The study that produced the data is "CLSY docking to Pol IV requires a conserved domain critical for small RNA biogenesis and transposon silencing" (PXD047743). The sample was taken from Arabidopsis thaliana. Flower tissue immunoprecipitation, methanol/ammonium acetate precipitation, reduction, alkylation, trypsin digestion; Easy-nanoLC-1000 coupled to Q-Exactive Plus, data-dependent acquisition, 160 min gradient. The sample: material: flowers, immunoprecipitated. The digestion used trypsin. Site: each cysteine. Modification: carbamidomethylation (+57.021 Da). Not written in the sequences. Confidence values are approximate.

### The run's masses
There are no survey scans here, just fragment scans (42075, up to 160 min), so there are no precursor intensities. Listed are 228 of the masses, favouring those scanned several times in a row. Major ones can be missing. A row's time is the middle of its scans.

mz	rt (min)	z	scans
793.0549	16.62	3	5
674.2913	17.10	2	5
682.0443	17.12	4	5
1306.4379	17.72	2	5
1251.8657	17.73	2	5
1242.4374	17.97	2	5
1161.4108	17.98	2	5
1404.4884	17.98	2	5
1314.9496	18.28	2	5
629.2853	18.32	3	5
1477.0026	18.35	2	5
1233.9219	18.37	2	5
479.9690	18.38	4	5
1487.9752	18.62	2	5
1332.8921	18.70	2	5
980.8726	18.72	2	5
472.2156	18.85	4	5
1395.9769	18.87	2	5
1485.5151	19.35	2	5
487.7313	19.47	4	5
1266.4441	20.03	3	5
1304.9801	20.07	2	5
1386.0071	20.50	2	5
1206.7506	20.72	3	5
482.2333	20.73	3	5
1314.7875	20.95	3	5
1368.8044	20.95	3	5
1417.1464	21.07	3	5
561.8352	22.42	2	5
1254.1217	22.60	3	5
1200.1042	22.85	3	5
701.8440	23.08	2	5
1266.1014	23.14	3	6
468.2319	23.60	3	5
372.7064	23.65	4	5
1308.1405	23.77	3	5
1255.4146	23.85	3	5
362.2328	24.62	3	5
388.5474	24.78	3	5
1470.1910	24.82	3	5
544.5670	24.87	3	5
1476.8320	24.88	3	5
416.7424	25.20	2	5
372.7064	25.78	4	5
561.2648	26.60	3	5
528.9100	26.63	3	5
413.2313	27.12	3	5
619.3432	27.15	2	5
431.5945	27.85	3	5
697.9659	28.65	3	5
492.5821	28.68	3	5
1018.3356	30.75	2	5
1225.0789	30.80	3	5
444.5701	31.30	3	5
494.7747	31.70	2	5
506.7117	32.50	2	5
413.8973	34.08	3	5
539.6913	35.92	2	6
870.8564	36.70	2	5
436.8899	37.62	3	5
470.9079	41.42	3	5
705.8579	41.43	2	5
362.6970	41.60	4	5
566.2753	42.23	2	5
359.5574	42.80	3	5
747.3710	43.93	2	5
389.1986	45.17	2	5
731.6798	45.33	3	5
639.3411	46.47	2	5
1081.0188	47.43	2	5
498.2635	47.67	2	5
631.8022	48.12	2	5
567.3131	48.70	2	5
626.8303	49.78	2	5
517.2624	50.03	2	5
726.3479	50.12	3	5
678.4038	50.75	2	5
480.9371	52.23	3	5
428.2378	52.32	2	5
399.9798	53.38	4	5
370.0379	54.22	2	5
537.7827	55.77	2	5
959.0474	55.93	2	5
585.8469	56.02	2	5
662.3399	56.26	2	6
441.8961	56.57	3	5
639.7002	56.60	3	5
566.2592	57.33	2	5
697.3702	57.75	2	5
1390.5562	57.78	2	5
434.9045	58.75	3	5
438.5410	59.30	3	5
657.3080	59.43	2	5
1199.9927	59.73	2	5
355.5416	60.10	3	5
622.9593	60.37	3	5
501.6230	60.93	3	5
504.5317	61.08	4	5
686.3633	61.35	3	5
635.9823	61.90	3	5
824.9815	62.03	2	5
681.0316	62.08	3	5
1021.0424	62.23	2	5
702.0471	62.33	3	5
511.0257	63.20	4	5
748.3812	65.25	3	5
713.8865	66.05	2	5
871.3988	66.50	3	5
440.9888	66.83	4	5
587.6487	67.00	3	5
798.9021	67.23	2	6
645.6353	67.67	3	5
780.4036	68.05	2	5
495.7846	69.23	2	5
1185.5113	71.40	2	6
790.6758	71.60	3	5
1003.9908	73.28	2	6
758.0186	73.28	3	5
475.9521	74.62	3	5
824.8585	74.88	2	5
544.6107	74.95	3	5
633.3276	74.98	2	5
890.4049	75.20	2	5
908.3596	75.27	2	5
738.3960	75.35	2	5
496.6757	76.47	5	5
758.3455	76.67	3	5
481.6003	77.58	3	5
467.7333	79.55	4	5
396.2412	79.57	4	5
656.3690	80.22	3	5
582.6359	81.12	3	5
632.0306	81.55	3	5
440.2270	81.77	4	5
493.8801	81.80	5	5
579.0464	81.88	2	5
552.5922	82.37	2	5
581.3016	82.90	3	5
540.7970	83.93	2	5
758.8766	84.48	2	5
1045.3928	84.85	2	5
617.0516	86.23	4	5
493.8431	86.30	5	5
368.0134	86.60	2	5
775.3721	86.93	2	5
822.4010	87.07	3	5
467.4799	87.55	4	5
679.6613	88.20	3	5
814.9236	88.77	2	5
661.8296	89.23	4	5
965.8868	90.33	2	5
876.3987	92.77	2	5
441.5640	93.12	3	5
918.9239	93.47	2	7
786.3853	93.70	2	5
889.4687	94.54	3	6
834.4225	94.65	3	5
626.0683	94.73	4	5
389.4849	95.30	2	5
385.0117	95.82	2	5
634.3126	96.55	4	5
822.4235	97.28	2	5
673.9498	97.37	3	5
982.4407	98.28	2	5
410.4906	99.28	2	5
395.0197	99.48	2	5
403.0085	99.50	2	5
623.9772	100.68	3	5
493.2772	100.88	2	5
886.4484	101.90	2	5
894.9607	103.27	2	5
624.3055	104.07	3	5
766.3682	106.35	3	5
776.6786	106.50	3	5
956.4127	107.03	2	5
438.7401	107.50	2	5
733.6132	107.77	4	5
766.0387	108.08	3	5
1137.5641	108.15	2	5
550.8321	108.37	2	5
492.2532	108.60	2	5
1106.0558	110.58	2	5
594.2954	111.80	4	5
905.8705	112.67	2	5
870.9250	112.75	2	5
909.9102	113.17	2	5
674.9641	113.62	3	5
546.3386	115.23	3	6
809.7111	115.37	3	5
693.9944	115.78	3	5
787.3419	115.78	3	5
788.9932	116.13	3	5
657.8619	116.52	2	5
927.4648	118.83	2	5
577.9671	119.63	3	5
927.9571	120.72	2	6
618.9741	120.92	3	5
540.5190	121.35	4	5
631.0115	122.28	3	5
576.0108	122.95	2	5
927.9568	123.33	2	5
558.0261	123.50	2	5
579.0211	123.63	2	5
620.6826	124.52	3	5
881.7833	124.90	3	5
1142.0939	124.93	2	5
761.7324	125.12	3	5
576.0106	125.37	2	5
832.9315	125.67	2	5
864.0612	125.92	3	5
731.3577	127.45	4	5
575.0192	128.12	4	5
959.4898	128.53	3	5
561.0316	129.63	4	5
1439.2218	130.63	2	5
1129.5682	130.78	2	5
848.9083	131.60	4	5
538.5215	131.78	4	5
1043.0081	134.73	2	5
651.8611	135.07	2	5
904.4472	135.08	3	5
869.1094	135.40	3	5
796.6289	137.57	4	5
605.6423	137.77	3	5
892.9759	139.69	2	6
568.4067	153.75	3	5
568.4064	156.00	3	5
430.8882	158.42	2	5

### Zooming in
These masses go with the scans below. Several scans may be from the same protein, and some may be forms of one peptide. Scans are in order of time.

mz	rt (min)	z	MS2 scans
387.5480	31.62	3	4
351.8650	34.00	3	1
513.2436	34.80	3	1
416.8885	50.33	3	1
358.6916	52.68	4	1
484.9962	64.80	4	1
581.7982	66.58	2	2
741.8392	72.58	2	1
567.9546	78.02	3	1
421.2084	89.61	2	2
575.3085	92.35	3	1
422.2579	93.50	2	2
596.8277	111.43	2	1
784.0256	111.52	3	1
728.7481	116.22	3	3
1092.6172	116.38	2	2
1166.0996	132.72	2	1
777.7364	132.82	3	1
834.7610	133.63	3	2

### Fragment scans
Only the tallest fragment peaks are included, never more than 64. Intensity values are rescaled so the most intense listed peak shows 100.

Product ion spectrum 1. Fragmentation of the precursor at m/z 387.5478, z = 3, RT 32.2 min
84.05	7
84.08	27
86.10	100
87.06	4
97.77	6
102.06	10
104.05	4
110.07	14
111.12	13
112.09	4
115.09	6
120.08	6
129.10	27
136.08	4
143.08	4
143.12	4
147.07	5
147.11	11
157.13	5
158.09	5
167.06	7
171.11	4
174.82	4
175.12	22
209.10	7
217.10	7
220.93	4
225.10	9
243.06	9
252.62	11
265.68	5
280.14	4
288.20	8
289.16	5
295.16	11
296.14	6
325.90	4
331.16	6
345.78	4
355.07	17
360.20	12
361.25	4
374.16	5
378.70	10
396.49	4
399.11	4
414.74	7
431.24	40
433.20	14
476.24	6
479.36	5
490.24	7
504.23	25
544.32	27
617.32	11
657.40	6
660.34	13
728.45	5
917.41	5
What each peak is:
175.12: y1
289.16: y2
360.20: y3
431.24: y4
544.32: y5
657.40: y6
728.45: y7
225.10: b2
296.14: b3
433.20: b4
217.10: b4++
504.23: b5
252.62: b5++
617.32: b6
158.09: y1-NH3
476.24: a5
115.09: AA-CO internal
143.08: AA internal
209.10: HA internal
280.14: AHA internal
86.10: Imm-L/I
87.06: Imm-N
110.07: Imm-H
112.09: Imm-R-NH3
Possible peptides:
- SHAHALLAANR | 99%

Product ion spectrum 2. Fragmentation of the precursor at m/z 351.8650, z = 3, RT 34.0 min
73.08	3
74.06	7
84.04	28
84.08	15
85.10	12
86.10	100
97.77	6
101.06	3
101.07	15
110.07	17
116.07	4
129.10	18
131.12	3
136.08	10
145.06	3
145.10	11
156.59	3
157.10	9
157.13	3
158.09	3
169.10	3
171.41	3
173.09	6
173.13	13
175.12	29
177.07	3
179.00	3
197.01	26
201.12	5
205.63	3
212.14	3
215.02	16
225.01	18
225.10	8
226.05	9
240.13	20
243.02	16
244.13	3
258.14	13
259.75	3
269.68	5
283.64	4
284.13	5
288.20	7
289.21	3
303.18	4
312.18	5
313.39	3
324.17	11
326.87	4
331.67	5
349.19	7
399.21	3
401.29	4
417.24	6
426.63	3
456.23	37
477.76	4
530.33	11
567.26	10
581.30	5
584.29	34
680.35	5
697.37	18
What each peak is:
175.12: y1
312.18: y2
156.59: y2++
399.21: y3
456.23: y4
584.29: y5
697.37: y6
349.19: y6++
477.76: y9++
157.10: b2
244.13: b3
158.09: y1-NH3
567.26: y5-NH3
283.64: y5-H2O++
284.13: y5-NH3++
680.35: y6-NH3
129.10: a2
145.06: GS internal
173.13: SL-CO internal
201.12: SL internal
225.10: SH internal
240.13: GSL-H2O internal
258.14: GSL internal
84.04: Imm-Q-NH3
86.10: Imm-L/I
101.07: Imm-Q
110.07: Imm-H
Possible peptides:
- VGSLLQGSHR | 99%

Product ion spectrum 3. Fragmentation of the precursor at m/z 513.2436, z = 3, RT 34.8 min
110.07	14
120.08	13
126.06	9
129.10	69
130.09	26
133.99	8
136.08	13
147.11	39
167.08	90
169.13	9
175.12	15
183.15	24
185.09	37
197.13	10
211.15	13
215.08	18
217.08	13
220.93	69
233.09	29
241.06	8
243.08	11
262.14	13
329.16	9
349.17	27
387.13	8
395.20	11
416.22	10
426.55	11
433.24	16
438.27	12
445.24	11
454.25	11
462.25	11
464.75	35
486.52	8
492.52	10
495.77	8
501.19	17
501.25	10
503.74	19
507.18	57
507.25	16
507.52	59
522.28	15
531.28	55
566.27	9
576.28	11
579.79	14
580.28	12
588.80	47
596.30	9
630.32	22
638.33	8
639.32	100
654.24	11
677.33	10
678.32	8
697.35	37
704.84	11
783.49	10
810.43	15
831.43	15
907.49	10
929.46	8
What each peak is:
147.11: y1
262.14: y2
349.17: y3
462.25: y4
495.77: y8++
531.28: y9++
588.80: y10++
639.32: y11++
426.55: y11+++
704.84: y12++
129.10: y1-H2O
130.09: y1-NH3
522.28: y9-H2O++
579.79: y10-H2O++
580.28: y10-NH3++
630.32: y11-H2O++
243.08: b2-H2O
233.09: a2
Possible peptides:
- EMTDAERDKISDK | 99%

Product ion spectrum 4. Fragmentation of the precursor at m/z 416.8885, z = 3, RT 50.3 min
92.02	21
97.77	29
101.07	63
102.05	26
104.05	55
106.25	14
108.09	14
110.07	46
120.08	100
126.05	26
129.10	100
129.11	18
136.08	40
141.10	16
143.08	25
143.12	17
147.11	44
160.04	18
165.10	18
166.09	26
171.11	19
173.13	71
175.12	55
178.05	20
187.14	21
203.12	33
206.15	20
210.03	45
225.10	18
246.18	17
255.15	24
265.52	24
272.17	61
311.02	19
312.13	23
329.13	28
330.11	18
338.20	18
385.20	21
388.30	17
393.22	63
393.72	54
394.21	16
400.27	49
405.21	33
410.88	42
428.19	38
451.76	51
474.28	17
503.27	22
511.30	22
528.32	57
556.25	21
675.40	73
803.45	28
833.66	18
What each peak is:
175.12: y1
272.17: y2
400.27: y3
528.32: y4
675.40: y5
338.20: y5++
803.45: y6
451.76: y7++
255.15: y2-NH3
511.30: y4-NH3
393.72: y6-NH3++
329.13: b3-H2O
330.11: b3-NH3
428.19: b4-H2O
556.25: b5-H2O
101.07: a1
410.88: precursor-H2O+++
104.05: Imm-M
120.08: Imm-F
Possible peptides:
- QSMVQFQKPR | 99%

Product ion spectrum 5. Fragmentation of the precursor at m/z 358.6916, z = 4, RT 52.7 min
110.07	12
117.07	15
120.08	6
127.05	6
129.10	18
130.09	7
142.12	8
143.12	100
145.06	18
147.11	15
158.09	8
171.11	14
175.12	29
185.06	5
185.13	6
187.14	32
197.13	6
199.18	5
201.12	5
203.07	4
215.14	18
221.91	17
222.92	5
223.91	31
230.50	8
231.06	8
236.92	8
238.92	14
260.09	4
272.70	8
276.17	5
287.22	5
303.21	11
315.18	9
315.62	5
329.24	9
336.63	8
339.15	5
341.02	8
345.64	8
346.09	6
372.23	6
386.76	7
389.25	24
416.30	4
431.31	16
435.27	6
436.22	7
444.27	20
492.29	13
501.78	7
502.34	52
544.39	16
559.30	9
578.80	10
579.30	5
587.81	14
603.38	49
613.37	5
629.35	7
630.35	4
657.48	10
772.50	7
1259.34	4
What each peak is:
147.11: y1
303.21: y2
431.31: y3
544.39: y4
272.70: y4++
657.48: y5
329.24: y5++
772.50: y6
386.76: y6++
444.27: y7++
501.78: y8++
559.30: y9++
587.81: y10++
171.11: b2
129.10: y1-H2O
130.09: y1-NH3
435.27: y7-H2O++
578.80: y10-H2O++
579.30: y10-NH3++
143.12: a2
260.09: SGD internal
Possible peptides:
- GISGDDDDLLKRK | 99%

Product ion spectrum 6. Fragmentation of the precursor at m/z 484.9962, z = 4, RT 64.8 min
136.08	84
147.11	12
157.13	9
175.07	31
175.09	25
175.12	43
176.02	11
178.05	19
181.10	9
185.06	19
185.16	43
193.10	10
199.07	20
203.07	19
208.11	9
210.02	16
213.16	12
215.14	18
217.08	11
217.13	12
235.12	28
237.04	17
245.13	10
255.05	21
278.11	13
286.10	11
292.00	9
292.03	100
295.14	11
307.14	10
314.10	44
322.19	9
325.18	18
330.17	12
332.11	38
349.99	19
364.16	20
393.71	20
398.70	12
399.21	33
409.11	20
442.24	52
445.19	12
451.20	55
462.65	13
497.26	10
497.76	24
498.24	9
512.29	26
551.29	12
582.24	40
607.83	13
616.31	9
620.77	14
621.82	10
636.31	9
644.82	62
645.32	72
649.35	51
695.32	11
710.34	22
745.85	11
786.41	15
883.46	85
What each peak is:
147.11: y1
307.14: y2
364.16: y3
451.20: y4
582.24: y5
695.32: y6
213.16: b2
621.82: b11++
185.16: a2
Possible peptides:
- IVNKDANKDPFLMSGCK | 90%
Further peaks fit a co-eluting peptide: DSEIAMGGYQPHHLSHR, 4+, precursor 484.48. Ions: y1 175.12, b2 203.07, b3 332.11, y3 399.21, b4 445.19, y4 512.29, y5 649.35, y6 786.41, y7 883.46

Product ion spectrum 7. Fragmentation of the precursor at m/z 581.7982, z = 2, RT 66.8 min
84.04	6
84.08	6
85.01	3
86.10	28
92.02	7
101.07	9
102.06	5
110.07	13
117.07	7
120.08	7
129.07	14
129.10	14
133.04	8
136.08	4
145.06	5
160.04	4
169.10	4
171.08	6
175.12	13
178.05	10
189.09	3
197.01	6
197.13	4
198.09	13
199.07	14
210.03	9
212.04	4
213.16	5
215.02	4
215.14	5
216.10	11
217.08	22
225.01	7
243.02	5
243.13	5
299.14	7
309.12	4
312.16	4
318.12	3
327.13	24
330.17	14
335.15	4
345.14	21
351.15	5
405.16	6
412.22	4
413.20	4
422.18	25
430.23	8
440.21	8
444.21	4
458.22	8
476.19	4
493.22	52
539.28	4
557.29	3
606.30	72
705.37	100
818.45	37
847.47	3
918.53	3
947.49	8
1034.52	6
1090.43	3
What each peak is:
175.12: y1
335.15: y2
422.18: y3
493.22: y4
606.30: y5
705.37: y6
818.45: y7
947.49: y8
1034.52: y9
129.07: b2
216.10: b3
345.14: b4
458.22: b5
557.29: b6
318.12: y2-NH3
405.16: y3-NH3
476.19: y4-NH3
198.09: b3-H2O
327.13: b4-H2O
440.21: b5-H2O
539.28: b6-H2O
101.07: a2
430.23: a5
189.09: SE-CO internal
199.07: SE-H2O internal
213.16: IV internal
215.14: EI-CO internal
217.08: SE internal
243.13: EI internal
312.16: SEI-H2O internal
330.17: SEI internal
84.04: Imm-E-H2O
86.10: Imm-L/I
102.06: Imm-E
133.04: Imm-C(cam)
Possible peptides:
- GASEIVLASCR | 99%

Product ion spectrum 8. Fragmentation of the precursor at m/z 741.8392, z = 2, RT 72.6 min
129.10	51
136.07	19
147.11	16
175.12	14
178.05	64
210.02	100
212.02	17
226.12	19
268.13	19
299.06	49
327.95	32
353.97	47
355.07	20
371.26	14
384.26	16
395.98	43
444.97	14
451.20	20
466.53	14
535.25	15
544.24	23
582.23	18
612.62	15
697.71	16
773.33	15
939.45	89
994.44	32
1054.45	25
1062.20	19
Relative to scan 6, this peptide measures about 454.29 Da lighter. Shared peaks include scan 6's y1, y4 and y5.
What each peak is:
147.11: y1
451.20: y4
582.23: y5
939.45: y8
1054.45: y9
544.24: b5
129.10: y1-H2O
Possible peptides:
- DANKDPFLMSGCK | 90%

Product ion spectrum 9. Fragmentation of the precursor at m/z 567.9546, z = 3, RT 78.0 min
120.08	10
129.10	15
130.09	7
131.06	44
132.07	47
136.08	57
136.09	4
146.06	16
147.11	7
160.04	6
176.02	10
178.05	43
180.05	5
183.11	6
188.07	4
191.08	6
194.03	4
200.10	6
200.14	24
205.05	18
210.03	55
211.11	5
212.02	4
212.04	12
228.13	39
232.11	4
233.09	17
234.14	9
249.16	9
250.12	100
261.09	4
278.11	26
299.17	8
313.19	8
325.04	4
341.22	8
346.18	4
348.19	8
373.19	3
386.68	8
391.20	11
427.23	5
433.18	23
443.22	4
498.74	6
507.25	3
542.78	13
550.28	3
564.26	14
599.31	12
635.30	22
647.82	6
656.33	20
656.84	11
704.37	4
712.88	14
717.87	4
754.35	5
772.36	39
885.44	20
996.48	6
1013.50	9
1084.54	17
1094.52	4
What each peak is:
147.11: y1
234.14: y2
348.19: y3
564.26: y5
635.30: y6
772.36: y7
386.68: y7++
885.44: y8
443.22: y8++
1013.50: y9
507.25: y9++
1084.54: y10
542.78: y10++
599.31: y11++
656.33: y12++
712.88: y13++
278.11: b2
391.20: b3
129.10: y1-H2O
130.09: y1-NH3
754.35: y7-H2O
996.48: y9-NH3
498.74: y9-NH3++
647.82: y12-NH3++
704.37: y13-NH3++
261.09: b2-NH3
373.19: b3-H2O
250.12: a2
200.10: AQ internal
200.14: IN-CO internal
228.13: IN internal
299.17: NLA internal
313.19: LAQ internal
341.22: INL internal
427.23: NLAQ internal
136.08: Imm-Y
Possible peptides:
- NYINLAQIHASENSK | 99%

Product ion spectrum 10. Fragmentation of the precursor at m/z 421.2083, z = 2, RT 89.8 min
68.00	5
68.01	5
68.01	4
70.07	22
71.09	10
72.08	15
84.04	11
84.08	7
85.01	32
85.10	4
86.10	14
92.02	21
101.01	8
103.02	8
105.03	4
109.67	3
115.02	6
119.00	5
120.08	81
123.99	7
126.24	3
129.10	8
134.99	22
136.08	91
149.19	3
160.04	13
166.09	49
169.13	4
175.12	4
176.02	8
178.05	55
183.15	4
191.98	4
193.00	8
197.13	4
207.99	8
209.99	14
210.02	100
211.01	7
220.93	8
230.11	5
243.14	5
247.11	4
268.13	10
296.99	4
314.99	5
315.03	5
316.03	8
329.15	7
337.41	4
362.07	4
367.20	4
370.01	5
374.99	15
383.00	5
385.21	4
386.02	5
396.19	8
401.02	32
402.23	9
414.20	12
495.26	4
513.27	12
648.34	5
What each peak is:
166.09: y1
329.15: y2
197.13: b2
385.21: b4
513.27: b5
367.20: b4-H2O
495.26: b5-H2O
169.13: a2
414.20: PSTQ internal
70.07: Imm-P
72.08: Imm-V
84.04: Imm-Q-NH3
120.08: Imm-F
136.08: Imm-Y
Possible peptides:
- VPSTQYF | 90%

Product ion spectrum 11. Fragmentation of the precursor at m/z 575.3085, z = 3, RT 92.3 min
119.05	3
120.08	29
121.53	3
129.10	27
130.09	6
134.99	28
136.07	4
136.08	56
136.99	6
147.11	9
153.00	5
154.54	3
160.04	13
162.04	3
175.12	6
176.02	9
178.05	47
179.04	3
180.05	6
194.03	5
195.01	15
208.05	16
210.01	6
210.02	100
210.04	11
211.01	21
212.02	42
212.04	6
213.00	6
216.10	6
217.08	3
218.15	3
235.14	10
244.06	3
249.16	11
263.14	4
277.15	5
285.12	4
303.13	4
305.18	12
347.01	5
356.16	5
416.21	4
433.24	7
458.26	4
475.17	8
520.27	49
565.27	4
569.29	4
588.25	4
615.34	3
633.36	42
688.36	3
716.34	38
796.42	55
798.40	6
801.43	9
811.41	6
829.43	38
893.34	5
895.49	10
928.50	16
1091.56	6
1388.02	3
What each peak is:
147.11: y1
218.15: y2
305.18: y3
433.24: y4
520.27: y5
633.36: y6
796.42: y7
895.49: y8
798.40: y14++
458.26: b4
716.34: b6
829.43: b7
928.50: b8
1091.56: b9
129.10: y1-H2O
130.09: y1-NH3
416.21: y4-NH3
615.34: y6-H2O
569.29: b5-H2O
811.41: b7-H2O
801.43: a7
216.10: SQ internal
217.08: TD internal
235.14: VY-CO internal
249.16: YI-CO internal
263.14: VY internal
277.15: YI internal
285.12: SQS-H2O internal
303.13: SQS internal
475.17: TDEE internal
136.08: Imm-Y
Possible peptides:
- KLTDEEIVYISQSAK | 99%

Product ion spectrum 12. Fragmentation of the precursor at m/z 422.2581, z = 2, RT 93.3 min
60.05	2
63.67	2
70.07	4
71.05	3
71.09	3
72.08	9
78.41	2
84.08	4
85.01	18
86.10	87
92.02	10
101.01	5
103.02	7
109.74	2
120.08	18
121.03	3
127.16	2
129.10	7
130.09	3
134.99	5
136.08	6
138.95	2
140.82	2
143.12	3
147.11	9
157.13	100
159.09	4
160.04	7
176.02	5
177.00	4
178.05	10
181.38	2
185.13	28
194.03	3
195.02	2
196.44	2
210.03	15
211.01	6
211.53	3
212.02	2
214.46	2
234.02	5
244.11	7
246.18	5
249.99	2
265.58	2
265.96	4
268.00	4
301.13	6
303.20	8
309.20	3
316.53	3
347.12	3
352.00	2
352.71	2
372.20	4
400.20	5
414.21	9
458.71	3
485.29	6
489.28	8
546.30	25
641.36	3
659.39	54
What each peak is:
147.11: y1
246.18: y2
303.20: y3
489.28: y4
546.30: y5
659.39: y6
185.13: b2
129.10: y1-H2O
130.09: y1-NH3
157.13: a2
244.11: GW internal
301.13: GWG internal
400.20: GWGV internal
414.21: LGWG internal
72.08: Imm-V
84.08: Imm-K-NH3
86.10: Imm-L/I
159.09: Imm-W
Possible peptides:
- AILGWGVK | 99%

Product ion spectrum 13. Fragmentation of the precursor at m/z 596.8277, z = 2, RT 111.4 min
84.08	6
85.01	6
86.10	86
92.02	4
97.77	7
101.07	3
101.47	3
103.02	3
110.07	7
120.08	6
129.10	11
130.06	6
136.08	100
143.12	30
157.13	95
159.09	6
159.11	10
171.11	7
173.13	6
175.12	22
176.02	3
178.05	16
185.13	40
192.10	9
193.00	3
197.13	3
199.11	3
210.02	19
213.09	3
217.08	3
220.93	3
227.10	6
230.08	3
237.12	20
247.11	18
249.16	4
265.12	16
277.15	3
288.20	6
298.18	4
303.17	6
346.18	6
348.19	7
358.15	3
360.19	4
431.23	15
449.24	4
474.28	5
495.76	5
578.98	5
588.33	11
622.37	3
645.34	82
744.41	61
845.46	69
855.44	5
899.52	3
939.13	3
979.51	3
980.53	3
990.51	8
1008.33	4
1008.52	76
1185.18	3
What each peak is:
175.12: y1
288.20: y2
474.28: y3
588.33: y4
645.34: y5
744.41: y6
845.46: y7
1008.52: y8
185.13: b2
348.19: b3
449.24: b4
990.51: y8-H2O
495.76: y8-H2O++
431.23: b4-H2O
157.13: a2
237.12: YT-CO internal
247.11: YT-H2O internal
249.16: IY-CO internal
265.12: YT internal
277.15: IY internal
358.15: GNW internal
86.10: Imm-L/I
136.08: Imm-Y
159.09: Imm-W
Possible peptides:
- AIYTVGNWIR | 99%

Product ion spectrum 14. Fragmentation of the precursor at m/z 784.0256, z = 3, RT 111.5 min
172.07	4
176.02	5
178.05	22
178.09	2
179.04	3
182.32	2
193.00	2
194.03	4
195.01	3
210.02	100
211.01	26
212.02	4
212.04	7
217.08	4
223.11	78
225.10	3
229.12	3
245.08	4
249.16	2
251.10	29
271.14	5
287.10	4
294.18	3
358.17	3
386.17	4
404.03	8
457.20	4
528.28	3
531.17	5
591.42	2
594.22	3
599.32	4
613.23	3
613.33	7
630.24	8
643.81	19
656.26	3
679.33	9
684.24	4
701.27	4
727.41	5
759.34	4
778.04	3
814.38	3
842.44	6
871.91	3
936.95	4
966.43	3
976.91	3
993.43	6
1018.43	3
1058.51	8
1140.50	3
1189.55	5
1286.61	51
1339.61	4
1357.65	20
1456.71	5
What each peak is:
294.18: y2
528.28: y4
599.32: y5
727.41: y6
842.44: y7
1058.51: y9
1189.55: y10
1286.61: y11
643.81: y11++
1357.65: y12
679.33: y12++
1456.71: y13
814.38: y15++
871.91: y16++
251.10: b2
993.43: b9
1339.61: y12-H2O
223.11: a2
172.07: GN internal
217.08: TD internal
229.12: ID internal
245.08: DE internal
271.14: GNV internal
287.10: DGN internal
386.17: DGNV internal
Possible peptides:
- SYIDEDGNVAPMTDDKASFFK | 99%

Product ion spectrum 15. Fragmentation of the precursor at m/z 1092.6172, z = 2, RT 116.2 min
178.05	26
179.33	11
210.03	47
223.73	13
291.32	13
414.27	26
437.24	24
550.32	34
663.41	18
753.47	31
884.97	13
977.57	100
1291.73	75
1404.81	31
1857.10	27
What each peak is:
414.27: y4
753.47: y8
1291.73: y13
1404.81: y14
1857.10: y18
977.57: y19++
437.24: PPEL internal
550.32: PPELI internal
663.41: PPELIL internal
Possible peptides:
- ETPPELILPDNVLPGGKPVAK | 90%

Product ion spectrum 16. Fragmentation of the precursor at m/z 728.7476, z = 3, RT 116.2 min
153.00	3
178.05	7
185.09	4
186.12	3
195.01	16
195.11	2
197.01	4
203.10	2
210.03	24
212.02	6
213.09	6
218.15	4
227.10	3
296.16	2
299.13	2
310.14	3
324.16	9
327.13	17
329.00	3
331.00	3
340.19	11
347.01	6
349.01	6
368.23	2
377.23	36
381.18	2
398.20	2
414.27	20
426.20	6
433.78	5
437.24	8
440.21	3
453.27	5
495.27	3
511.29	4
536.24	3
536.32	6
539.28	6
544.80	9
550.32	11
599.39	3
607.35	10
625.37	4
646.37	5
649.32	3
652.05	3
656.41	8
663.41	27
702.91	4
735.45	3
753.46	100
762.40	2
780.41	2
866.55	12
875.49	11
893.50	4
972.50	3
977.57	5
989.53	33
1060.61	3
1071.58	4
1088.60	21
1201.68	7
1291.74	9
Same neutral mass as scan 15, at another charge and at about the same time. The peaks in common include that scan's y4, y8, y13 and y19++.
What each peak is:
218.15: y2
414.27: y4
599.39: y6
656.41: y7
753.46: y8
377.23: y8++
866.55: y9
433.78: y9++
1291.74: y13
646.37: y13++
702.91: y14++
977.57: y19++
652.05: y19+++
780.41: b7
893.50: b8
213.09: b2-H2O
310.14: b3-H2O
536.24: b5-H2O
649.32: b6-H2O
762.40: b7-H2O
875.49: b8-H2O
203.10: a2
186.12: GK internal
195.11: PP internal
227.10: PE internal
296.16: TPP internal
324.16: PPE internal
327.13: PDN internal
426.20: PDNV internal
437.24: PPEL internal
440.21: LPDN internal
453.27: PELI internal
536.32: PGGKPV internal
539.28: PDNVL internal
550.32: PPELI internal
663.41: PPELIL internal
Possible peptides:
- ETPPELILPDNVLPGGKPVAK | 90%

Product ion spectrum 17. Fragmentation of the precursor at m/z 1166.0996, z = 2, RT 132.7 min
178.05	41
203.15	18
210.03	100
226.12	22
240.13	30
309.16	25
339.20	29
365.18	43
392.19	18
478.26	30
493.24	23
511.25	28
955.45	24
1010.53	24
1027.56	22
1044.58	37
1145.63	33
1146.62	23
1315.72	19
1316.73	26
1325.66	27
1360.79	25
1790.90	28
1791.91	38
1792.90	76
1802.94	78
What each peak is:
365.18: y3
478.26: y4
1044.58: y9
1145.63: y10
1315.72: y12
1802.94: y17
1027.56: y9-NH3
511.25: b6-H2O
226.12: GPA internal
Possible peptides:
- TTGPATPAGDFGITPEQLVIMSK | 90%

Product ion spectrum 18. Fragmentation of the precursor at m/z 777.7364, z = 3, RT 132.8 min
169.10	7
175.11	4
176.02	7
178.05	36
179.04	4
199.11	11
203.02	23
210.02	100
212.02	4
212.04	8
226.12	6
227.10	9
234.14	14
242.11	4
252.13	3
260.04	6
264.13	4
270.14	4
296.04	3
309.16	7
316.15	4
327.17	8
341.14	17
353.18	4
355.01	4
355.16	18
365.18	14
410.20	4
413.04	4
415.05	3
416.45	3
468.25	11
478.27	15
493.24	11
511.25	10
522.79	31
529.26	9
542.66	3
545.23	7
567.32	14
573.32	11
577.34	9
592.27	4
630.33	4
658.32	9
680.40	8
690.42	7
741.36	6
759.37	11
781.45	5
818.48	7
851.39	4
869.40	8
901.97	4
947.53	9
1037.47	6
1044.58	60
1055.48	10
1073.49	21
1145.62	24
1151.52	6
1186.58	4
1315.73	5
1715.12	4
Same neutral mass as scan 17, in a different charge state and at about the same time. Recurring here: scan 17's y3, y4, y9, y10 and y12.
What each peak is:
234.14: y2
365.18: y3
478.27: y4
577.34: y5
690.42: y6
818.48: y7
947.53: y8
1044.58: y9
522.79: y9++
1145.62: y10
573.32: y10++
1315.73: y12
901.97: y17++
529.26: b6
869.40: b10
1073.49: b12
1186.58: b13
242.11: b3-H2O
410.20: b5-H2O
511.25: b6-H2O
851.39: b10-H2O
1055.48: b12-H2O
175.11: a2
169.10: PA internal
199.11: TP internal
226.12: GPA internal
227.10: PE internal
252.13: PAT-H2O internal
270.14: PAT internal
327.17: TGPA internal
341.14: PAGD internal
355.16: PEQ internal
468.25: PEQL internal
545.23: PAGDFG internal
567.32: PEQLV internal
680.40: PEQLVI internal
Possible peptides:
- TTGPATPAGDFGITPEQLVIMSK | 99%

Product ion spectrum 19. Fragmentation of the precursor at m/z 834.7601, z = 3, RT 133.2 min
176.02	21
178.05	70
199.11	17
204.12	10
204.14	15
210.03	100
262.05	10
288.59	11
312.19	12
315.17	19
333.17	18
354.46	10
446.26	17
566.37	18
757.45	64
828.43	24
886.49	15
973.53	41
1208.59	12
What each peak is:
204.14: y2
333.17: y3
446.26: y4
757.45: y7
886.49: y8
828.43: b8
315.17: y3-H2O
199.11: PT internal
312.19: PTL internal
Possible peptides:
- AIALECGILSSDADLSEPTLIEGK | 90%

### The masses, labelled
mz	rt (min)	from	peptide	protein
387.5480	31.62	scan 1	SHAHALLAANR	ACA8
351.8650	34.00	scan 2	VGSLLQGSHR	GAMMACA2
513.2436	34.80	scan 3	EMTDAERDKISDK	ACA8
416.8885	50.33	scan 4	QSMVQFQKPR	UPF1
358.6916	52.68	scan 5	GISGDDDDLLKRK	ACA8
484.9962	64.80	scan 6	IVNKDANKDPFLMSGCK	ACA8
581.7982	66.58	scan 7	GASEIVLASCR	ACA8
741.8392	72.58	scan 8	DANKDPFLMSGCK	ACA8
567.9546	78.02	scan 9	NYINLAQIHASENSK	GAMMACA2
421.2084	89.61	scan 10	VPSTQYF	GAMMACA2
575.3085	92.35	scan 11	KLTDEEIVYISQSAK	GAMMACA2
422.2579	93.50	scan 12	AILGWGVK	ACA8
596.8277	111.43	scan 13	AIYTVGNWIR	GAMMACA2
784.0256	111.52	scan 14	SYIDEDGNVAPMTDDKASFFK	ACA8
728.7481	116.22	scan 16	ETPPELILPDNVLPGGKPVAK	GAMMACA2
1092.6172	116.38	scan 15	ETPPELILPDNVLPGGKPVAK	GAMMACA2
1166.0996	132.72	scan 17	TTGPATPAGDFGITPEQLVIMSK	ACA8
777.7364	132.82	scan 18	TTGPATPAGDFGITPEQLVIMSK	ACA8
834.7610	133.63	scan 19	AIALECGILSSDADLSEPTLIEGK	ACA8

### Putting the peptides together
- Scans 1, 3, 5, 6, 7, 8, 12, 14, 17, 18 and 19: 10 peptides of Calcium-transporting ATPase 8, plasma membrane-type (ACA8, Q9LF79). These scans cover residues 81-91, 104-126, 153-165, 313-329, 548-555, 599-630, 715-738 and 742-754 of its 1074 residues.
- Scans 2, 9, 10, 11, 13, 15 and 16: 6 peptides of Gamma carbonic anhydrase 2, mitochondrial (GAMMACA2, Q9C6B3). These scans cover residues 7-16, 25-34, 191-220 and 251-278 of its 278 residues.